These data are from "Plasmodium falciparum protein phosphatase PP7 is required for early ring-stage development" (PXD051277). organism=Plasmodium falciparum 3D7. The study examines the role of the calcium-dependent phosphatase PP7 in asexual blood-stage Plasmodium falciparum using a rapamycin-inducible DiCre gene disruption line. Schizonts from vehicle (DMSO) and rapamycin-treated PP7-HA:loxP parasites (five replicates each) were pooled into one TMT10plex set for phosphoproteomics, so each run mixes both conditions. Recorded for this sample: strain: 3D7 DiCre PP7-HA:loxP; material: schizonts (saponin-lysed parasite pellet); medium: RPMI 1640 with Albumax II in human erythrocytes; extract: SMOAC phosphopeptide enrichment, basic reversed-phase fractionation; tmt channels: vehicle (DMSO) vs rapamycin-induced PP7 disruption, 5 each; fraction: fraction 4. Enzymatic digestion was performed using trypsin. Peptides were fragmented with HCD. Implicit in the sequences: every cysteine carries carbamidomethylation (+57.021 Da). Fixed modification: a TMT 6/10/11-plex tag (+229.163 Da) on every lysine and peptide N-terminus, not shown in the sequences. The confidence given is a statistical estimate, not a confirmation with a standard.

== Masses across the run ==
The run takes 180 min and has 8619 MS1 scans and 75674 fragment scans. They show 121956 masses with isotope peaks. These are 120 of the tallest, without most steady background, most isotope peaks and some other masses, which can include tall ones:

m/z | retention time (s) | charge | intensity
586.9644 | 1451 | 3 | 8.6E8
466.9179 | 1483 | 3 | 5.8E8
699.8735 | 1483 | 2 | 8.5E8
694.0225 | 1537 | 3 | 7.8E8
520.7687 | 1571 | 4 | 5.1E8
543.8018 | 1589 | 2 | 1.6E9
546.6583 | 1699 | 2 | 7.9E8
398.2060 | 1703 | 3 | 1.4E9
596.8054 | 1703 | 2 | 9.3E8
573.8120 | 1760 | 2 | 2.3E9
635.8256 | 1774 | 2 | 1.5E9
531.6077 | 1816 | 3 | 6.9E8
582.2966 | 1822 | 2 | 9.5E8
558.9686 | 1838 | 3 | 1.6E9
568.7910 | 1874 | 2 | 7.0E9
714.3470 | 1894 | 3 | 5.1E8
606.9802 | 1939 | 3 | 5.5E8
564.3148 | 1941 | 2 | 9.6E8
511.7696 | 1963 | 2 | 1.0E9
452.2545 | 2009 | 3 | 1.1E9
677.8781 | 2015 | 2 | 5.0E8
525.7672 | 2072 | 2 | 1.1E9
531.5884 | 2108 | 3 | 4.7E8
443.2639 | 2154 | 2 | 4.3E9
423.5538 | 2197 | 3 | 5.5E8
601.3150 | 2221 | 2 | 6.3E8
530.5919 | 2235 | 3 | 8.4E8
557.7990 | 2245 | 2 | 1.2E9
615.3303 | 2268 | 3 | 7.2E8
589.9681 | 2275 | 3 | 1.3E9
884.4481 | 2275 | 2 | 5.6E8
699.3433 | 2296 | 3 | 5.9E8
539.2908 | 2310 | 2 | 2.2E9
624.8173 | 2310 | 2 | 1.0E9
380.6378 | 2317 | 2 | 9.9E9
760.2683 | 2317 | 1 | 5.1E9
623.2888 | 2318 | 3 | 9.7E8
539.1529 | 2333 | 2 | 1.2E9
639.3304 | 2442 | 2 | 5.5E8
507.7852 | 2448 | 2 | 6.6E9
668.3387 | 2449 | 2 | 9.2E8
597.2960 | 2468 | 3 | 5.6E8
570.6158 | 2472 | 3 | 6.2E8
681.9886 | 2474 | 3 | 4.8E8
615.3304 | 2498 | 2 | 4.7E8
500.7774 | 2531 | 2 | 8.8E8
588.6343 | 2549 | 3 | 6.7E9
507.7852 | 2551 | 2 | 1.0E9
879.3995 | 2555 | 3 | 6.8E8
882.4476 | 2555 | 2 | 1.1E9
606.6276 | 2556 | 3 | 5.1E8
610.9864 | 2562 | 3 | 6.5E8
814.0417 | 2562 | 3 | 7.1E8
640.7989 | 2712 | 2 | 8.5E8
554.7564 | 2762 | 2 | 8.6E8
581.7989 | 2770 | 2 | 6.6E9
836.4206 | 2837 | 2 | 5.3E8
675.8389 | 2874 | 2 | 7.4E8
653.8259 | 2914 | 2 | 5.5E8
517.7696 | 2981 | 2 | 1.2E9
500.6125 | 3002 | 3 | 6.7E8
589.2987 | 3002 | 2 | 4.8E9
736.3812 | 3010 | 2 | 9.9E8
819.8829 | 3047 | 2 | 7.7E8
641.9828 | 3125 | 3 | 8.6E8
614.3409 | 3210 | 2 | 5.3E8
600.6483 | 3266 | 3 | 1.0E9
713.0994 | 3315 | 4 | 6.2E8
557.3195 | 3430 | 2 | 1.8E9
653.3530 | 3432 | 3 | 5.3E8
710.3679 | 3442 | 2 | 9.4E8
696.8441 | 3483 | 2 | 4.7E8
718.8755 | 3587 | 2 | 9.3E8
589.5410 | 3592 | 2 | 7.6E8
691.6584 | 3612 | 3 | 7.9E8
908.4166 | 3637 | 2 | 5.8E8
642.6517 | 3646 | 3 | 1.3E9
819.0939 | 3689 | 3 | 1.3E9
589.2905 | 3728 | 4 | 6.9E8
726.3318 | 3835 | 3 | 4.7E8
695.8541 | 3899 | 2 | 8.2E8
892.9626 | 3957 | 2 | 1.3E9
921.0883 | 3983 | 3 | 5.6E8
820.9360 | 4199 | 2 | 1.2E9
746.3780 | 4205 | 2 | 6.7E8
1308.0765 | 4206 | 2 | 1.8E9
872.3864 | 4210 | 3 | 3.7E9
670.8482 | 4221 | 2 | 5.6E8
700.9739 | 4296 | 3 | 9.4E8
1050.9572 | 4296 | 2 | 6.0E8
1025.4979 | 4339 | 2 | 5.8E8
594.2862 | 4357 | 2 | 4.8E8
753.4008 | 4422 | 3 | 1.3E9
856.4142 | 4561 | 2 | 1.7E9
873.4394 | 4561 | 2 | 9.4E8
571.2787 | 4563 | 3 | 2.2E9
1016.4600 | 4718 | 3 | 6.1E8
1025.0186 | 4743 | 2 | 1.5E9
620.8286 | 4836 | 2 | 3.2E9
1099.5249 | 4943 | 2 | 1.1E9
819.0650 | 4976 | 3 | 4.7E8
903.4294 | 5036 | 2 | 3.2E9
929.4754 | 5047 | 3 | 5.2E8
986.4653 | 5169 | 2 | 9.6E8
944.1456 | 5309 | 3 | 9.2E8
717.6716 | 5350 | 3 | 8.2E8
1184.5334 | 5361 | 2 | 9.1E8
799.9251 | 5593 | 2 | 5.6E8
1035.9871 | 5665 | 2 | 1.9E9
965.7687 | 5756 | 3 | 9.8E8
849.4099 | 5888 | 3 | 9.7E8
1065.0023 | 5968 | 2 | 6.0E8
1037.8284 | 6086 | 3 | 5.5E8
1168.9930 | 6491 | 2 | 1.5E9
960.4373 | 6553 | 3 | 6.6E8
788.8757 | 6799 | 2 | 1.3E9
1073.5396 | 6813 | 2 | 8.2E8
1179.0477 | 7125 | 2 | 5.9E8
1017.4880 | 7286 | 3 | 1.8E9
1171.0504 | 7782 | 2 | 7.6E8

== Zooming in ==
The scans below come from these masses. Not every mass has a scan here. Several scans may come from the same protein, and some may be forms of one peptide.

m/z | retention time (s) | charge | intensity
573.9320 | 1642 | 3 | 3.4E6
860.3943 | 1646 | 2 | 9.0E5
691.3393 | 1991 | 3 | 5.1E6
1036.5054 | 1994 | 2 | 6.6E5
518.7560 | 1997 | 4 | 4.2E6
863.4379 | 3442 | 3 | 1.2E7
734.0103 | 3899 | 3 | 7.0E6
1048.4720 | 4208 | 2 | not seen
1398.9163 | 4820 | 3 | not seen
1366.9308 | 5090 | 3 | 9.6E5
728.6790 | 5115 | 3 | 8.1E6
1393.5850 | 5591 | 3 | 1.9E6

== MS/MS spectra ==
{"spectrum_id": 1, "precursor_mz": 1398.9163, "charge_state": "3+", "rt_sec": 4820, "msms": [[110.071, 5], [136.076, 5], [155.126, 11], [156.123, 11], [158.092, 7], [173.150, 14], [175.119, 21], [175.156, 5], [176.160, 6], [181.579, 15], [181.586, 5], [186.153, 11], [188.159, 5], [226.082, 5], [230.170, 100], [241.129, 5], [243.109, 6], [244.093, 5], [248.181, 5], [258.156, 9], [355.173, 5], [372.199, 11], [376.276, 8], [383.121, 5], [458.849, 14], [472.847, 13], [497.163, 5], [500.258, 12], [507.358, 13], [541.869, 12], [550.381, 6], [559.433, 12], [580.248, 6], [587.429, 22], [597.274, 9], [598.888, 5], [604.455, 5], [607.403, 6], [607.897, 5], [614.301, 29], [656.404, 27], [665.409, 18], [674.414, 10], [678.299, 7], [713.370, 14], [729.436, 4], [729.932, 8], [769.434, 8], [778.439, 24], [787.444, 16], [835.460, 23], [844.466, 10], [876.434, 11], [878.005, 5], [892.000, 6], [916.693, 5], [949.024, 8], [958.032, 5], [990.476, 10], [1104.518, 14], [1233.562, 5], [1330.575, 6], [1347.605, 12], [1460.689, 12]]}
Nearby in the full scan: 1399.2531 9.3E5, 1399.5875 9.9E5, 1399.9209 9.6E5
Proposed peptides:
- KKS(ph)SNDEDNINS(ph)ES(ph)DINENNY(ph)VNQNM(ox)R (more likely than not)
- KKSS(ph)NDEDNINS(ph)ES(ph)DINENNY(ph)VNQNM(ox)R (less likely)
Fragments explained for the first candidate:
136.08  Imm-Y
158.09  y1-NH3
175.12  y1
230.17  cleaved tag
258.16  y2-CH4SO
372.20  y3-CH4SO
472.85  b2(2+)
500.26  y4-CH4SO
507.36  b3-H3PO4(2+)
559.43  a1
587.43  b1
607.90  b5-H3PO4(2+)
614.30  y5-CH4SO
665.41  b6-H3PO4(2+)
678.30  y5
713.37  y6-CH4SO
729.93  b7-H3PO4(2+)
787.44  b8-H3PO4(2+)
844.47  b9-H3PO4(2+)
916.69  a2
958.03  b11-H3PO4(2+)

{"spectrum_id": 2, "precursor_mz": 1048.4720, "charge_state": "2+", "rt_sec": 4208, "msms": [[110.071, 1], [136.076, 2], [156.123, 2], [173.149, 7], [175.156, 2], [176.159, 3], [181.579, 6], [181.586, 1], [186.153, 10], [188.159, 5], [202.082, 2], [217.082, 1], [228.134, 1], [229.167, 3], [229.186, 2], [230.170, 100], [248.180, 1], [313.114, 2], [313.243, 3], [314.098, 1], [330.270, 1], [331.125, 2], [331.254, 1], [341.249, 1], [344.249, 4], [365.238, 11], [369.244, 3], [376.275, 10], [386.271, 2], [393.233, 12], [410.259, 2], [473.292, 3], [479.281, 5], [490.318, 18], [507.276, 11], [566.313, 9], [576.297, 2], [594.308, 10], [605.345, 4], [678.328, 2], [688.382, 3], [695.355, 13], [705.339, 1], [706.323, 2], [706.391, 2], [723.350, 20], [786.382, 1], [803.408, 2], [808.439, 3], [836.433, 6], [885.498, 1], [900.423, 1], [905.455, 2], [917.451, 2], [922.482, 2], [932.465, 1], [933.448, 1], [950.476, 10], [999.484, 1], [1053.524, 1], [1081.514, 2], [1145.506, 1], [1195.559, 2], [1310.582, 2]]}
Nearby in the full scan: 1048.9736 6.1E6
Proposed peptides:
- YNSELNMNDT(ph)DNK (almost certain)
Peaks accounted for:
136.08  Imm-Y
202.08  int(NS)
217.08  int(SE)
228.13  int(LN)
230.17  cleaved tag
313.11  int(NSE-H2O)
331.13  int(NSE)
365.24  a1
376.28  y1
393.23  b1
473.29  y2-NH3
479.28  a2
490.32  y2
507.28  b2
566.31  a3
576.30  b3-H2O
594.31  b3
605.35  y3
688.38  y4-H3PO4
695.36  a4
705.34  b4-H2O
706.32  b4-NH3
723.35  b4
803.41  y5-H3PO4
808.44  a5
836.43  b5
917.45  y6-H3PO4
922.48  a6
932.47  b6-H2O
933.45  b6-NH3
950.48  b6
999.48  precursor-H3PO4(2+)
1053.52  a7
1081.51  b7
1195.56  b8
1310.58  b9

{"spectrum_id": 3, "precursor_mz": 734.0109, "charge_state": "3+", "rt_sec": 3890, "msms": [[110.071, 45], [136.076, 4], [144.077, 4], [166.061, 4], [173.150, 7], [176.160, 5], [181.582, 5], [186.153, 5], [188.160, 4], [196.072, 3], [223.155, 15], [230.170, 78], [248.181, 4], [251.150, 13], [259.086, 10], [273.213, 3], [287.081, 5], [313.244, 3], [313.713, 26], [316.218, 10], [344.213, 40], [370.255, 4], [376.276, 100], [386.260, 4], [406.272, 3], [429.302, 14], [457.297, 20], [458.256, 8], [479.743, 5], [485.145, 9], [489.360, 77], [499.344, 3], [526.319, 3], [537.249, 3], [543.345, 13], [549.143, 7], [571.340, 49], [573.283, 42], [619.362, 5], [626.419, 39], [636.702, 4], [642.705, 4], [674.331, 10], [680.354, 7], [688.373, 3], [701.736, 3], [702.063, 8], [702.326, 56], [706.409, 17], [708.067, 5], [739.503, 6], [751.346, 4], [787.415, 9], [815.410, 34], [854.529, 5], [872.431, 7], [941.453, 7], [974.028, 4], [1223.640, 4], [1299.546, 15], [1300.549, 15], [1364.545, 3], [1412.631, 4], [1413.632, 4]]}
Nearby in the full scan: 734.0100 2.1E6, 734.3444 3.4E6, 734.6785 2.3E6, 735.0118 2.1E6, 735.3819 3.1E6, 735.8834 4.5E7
Proposed peptides:
- NNDEIGS(ph)CM(ox)DIHIK (almost certain)
Peaks accounted for:
110.07  Imm-H
223.16  int(IH-CO)
230.17  cleaved tag
251.15  int(IH)
313.71  y3(2+)
316.22  a1
344.21  b1
370.26  y4(2+)
376.28  y1
458.26  b2
489.36  y2
573.28  b3
626.42  y3
674.33  a4
702.33  b4
739.50  y4
787.42  a5
815.41  b5
854.53  y5
872.43  b6
941.45  b7-H3PO4

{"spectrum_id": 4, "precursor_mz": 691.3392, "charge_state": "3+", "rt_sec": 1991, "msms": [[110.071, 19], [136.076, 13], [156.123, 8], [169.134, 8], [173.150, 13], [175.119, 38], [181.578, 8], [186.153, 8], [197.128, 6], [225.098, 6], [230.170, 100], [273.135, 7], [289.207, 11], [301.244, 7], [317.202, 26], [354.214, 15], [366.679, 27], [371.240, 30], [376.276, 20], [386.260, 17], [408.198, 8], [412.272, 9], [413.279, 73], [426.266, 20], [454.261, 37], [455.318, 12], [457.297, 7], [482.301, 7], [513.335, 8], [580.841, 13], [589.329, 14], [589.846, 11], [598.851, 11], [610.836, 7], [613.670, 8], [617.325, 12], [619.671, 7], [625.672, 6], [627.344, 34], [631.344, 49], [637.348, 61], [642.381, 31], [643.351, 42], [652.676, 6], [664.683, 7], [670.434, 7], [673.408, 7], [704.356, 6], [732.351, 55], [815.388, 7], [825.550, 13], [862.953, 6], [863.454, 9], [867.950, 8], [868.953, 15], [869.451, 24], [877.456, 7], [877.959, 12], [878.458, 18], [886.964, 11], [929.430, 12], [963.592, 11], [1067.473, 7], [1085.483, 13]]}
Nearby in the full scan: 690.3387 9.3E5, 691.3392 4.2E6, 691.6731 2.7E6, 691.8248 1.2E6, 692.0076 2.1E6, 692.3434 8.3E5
Proposed peptides:
- SHYDM(ox)NSS(ph)PKPVR (highly likely)
- SHYDM(ox)NS(ph)SPKPVR (less likely)
Fragments explained for the first candidate:
110.07  Imm-H
136.08  Imm-Y
175.12  y1
230.17  cleaved tag
289.21  a1
317.20  b1
354.21  y3-NH3
366.68  b4(2+)
371.24  y3
413.28  y5(2+)
426.27  a2
454.26  b2
589.33  a3
617.33  b3
704.36  a4
732.35  b4
815.39  b5-CH4SO
825.55  y5
929.43  b6-CH4SO

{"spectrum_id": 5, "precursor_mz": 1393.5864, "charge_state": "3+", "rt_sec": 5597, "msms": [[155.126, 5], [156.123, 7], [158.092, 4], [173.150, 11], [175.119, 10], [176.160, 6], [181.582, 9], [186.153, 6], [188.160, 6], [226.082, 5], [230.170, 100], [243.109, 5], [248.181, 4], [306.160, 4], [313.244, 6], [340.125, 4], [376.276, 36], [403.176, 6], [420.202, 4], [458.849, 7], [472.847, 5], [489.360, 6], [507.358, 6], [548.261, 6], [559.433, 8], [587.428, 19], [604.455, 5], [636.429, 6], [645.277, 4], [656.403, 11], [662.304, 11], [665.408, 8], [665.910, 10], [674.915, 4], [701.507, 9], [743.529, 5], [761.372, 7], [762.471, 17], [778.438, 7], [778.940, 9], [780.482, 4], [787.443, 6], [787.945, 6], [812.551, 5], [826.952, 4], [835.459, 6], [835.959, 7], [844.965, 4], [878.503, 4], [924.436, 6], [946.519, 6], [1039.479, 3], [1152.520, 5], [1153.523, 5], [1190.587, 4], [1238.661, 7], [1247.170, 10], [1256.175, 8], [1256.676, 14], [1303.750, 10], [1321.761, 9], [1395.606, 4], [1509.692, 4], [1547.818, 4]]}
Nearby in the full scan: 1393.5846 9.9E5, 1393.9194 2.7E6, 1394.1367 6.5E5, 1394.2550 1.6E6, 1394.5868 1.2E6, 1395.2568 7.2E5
Proposed peptides: none found

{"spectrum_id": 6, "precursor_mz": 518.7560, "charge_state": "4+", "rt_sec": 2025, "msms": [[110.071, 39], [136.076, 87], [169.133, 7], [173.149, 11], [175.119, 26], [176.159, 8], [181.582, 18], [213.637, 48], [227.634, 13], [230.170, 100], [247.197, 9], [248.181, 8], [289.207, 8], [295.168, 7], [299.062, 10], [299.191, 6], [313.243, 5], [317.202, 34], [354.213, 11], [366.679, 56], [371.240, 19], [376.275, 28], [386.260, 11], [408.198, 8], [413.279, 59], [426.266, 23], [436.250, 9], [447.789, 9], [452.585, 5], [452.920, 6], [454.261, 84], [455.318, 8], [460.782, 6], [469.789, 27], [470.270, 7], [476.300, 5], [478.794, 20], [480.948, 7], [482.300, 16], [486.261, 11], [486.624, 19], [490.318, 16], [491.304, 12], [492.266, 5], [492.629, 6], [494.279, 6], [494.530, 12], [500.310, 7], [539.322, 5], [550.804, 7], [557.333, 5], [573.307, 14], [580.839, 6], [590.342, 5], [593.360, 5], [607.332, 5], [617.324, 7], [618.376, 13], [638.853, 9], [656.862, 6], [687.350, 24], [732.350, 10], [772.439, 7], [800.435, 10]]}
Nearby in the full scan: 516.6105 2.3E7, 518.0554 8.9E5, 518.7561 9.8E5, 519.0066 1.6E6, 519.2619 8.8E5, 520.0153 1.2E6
The same neutral mass as scan 4, at another charge. Recurring here: that scan's b1, b2, b3, b4, b4(2+), y1, y3 and y5(2+).
Proposed peptides:
- SHYDM(ox)NSS(ph)PKPVR (highly likely)
Peaks accounted for:
110.07  Imm-H
136.08  Imm-Y
175.12  y1
227.63  b2(2+)
230.17  cleaved tag
289.21  a1
317.20  b1
354.21  y3-NH3
366.68  b4(2+)
371.24  y3
413.28  y5(2+)
426.27  a2
436.25  b2-H2O
447.79  y6-H3PO4(2+)
454.26  b2
455.32  int(PK)
491.30  y7-H3PO4(2+)
617.32  b3
732.35  b4

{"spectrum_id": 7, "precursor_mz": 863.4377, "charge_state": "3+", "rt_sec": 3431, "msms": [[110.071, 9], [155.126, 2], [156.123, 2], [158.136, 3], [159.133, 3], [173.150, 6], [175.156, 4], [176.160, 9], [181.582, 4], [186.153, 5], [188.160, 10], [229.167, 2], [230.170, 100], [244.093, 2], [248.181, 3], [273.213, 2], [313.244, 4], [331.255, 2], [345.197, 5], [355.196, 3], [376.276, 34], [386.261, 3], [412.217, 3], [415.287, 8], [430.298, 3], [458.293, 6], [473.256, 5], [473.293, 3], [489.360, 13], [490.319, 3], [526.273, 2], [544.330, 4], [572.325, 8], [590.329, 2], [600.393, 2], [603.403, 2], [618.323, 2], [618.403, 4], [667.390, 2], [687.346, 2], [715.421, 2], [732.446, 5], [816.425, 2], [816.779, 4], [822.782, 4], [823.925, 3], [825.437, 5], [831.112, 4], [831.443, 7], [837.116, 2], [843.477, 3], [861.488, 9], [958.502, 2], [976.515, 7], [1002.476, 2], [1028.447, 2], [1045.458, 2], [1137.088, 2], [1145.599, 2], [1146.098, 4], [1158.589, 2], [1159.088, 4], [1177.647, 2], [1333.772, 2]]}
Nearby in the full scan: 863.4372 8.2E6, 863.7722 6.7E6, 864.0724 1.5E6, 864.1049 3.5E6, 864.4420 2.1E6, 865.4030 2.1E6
Proposed peptides:
- EDM(ox)ENYLDKDEEINK (almost certain)
Peaks accounted for:
230.17  cleaved tag
376.28  y1
473.29  y2-NH3
490.32  y2
603.40  y3
667.39  y7(2+)
715.42  y4-NH3
732.45  y4
843.48  y5-H2O
861.49  y5
958.50  y6-H2O
976.52  y6
1333.77  y7

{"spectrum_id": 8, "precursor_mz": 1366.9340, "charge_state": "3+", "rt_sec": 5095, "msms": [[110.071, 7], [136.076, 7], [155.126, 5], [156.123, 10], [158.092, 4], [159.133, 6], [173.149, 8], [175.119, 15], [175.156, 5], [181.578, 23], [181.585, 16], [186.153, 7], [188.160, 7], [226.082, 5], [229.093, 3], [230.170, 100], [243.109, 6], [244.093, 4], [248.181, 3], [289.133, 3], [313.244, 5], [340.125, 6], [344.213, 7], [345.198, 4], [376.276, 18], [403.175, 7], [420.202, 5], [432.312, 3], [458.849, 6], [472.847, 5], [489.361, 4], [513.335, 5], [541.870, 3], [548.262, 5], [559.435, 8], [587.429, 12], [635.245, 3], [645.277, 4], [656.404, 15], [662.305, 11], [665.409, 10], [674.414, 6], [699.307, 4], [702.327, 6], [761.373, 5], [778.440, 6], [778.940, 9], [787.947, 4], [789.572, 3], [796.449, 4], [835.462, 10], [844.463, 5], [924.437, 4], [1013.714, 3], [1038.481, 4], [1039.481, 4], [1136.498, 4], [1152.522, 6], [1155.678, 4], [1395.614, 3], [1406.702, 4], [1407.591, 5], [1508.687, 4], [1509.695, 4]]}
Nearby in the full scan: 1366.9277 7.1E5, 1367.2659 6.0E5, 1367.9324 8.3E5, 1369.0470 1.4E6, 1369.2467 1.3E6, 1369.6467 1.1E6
Proposed peptides:
- KKS(ph)SNDEDNINS(ph)ES(ph)DINENNYVNQNMR (about even)
- KKSS(ph)NDEDNINS(ph)ES(ph)DINENNYVNQNMR (less likely)
Fragments explained for the first candidate:
136.08  Imm-Y
158.09  y1-NH3
175.12  y1
230.17  cleaved tag
289.13  y2-NH3
403.18  y3-NH3
420.20  y3
472.85  b2(2+)
548.26  y4
559.44  a1
587.43  b1
645.28  y5-NH3
662.31  y5
665.41  b6-H3PO4(2+)
761.37  y6
844.46  b9-H3PO4(2+)
924.44  y7
1013.71  b3-H3PO4
1038.48  y8
1039.48  y8 isotope
1152.52  y9
1395.61  y11
1508.69  y12
1509.70  y12 isotope

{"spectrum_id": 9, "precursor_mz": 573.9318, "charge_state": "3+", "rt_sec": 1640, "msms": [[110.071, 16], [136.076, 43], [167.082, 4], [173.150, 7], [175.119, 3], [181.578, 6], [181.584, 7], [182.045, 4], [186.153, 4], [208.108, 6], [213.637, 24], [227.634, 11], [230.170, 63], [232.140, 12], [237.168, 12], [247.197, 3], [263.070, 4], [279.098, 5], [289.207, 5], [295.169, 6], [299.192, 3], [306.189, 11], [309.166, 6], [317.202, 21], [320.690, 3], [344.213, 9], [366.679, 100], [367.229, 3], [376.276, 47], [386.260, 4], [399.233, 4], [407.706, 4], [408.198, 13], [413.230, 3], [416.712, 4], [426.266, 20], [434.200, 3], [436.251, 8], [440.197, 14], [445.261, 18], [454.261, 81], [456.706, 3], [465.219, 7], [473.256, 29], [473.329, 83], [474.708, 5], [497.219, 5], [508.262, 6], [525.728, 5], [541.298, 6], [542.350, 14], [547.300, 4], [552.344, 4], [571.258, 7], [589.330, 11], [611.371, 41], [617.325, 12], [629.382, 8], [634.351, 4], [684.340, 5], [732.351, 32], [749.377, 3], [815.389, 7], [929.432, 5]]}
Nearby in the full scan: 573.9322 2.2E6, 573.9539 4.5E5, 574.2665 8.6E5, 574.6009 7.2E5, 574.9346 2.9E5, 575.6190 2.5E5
Against scan 6, this peptide measures about 352.22 Da lighter. The peaks in common include that scan's b1, b2, b2(2+), b3, b4 and b4(2+). Moved by the same mass, divided by the ion's charge: scan 6's y5(2+) to 237.17 (y2(2+) here).
Proposed peptides:
- SHYDM(ox)NSS(ph)PK (highly likely)
Peaks accounted for:
110.07  Imm-H
136.08  Imm-Y
227.63  b2(2+)
230.17  cleaved tag
237.17  y2(2+)
263.07  int(DM(ox))
279.10  int(YD)
289.21  a1
309.17  b3(2+)
317.20  b1
366.68  b4(2+)
376.28  y1
426.27  a2
436.25  b2-H2O
440.20  b5(2+)
454.26  b2
473.33  y2
497.22  b6(2+)
542.35  y3-H3PO4
589.33  a3
617.33  b3
629.38  y4-H3PO4
732.35  b4
815.39  b5-CH4SO
929.43  b6-CH4SO

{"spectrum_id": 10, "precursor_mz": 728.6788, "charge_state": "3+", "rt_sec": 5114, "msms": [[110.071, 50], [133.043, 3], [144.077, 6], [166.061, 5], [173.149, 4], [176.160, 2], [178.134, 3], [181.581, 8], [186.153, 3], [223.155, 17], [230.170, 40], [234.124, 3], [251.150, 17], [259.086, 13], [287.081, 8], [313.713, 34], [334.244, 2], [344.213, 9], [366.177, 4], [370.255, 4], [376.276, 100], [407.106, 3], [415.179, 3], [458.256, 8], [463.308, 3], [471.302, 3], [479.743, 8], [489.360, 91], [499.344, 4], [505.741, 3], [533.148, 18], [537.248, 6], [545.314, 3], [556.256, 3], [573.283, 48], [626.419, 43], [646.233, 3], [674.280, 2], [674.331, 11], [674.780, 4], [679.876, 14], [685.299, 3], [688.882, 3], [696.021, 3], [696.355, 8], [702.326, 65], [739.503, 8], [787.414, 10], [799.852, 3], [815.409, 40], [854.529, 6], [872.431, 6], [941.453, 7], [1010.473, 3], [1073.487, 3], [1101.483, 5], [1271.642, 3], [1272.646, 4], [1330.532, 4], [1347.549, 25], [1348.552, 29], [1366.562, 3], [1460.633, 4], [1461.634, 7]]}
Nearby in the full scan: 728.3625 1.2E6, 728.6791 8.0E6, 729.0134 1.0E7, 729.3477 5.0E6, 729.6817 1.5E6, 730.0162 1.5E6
Relative to scan 3, this peptide measures about 16.00 Da lighter. The peaks in common include scan 3's b6, y1, y2, y3, y3(2+), y4, y4(2+) and y5.
Proposed peptides:
- NNDEIGS(ph)CMDIHIK (almost certain)
Peaks accounted for:
110.07  Imm-H
133.04  Imm-C(cam)
223.16  int(IH-CO)
230.17  cleaved tag
251.15  int(IH)
313.71  y3(2+)
344.21  b1
366.18  int(DIH)
370.26  y4(2+)
376.28  y1
407.11  int(CMD)
415.18  int(DEIG)
458.26  b2
489.36  y2
556.26  b3-NH3
573.28  b3
626.42  y3
674.33  a4
685.30  b4-NH3
696.02  precursor-H3PO4(3+)
702.33  b4
739.50  y4
787.41  a5
815.41  b5
854.53  y5
872.43  b6
941.45  b7-H3PO4
1101.48  b8-H3PO4
1271.64  y9-H3PO4
1272.65  y9-H3PO4 isotope
1347.55  b10-H3PO4
1348.55  b10-H3PO4 isotope
1460.63  b11-H3PO4
1461.63  b11-H3PO4 isotope

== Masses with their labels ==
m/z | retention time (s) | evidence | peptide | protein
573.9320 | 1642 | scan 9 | SHYDM(ox)NSS(ph)PK | SCD domain-containing protein (Q8IKR4)
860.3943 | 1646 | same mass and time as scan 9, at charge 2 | SHYDM(ox)NSS(ph)PK | SCD domain-containing protein (Q8IKR4)
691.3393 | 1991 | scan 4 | SHYDM(ox)NSS(ph)PKPVR (site uncertain) | SCD domain-containing protein (Q8IKR4)
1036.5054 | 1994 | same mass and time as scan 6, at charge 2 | SHYDM(ox)NSS(ph)PKPVR | SCD domain-containing protein (Q8IKR4)
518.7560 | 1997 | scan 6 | SHYDM(ox)NSS(ph)PKPVR | SCD domain-containing protein (Q8IKR4)
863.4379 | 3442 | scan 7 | EDM(ox)ENYLDKDEEINK | SCD domain-containing protein (Q8IKR4)
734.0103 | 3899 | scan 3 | NNDEIGS(ph)CM(ox)DIHIK | SCD domain-containing protein (Q8IKR4)
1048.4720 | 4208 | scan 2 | YNSELNMNDT(ph)DNK | SCD domain-containing protein (Q8IKR4)
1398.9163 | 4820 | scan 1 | KKS(ph)SNDEDNINS(ph)ES(ph)DINENNY(ph)VNQNM(ox)R (site uncertain) | SCD domain-containing protein (Q8IKR4)
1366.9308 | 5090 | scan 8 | KKS(ph)SNDEDNINS(ph)ES(ph)DINENNYVNQNMR (site uncertain) | SCD domain-containing protein (Q8IKR4)
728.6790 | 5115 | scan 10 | NNDEIGS(ph)CMDIHIK | SCD domain-containing protein (Q8IKR4)
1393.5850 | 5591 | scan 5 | unassigned | -

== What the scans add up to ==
- Scans 1, 2, 3, 4, 6, 7, 8, 9 and 10: 6 peptides of SCD domain-containing protein (PF3D7_1456500, Q8IKR4). These scans cover residues 1765-1793, 2159-2185, 2271-2283 and 2296-2308 of its 2391 residues.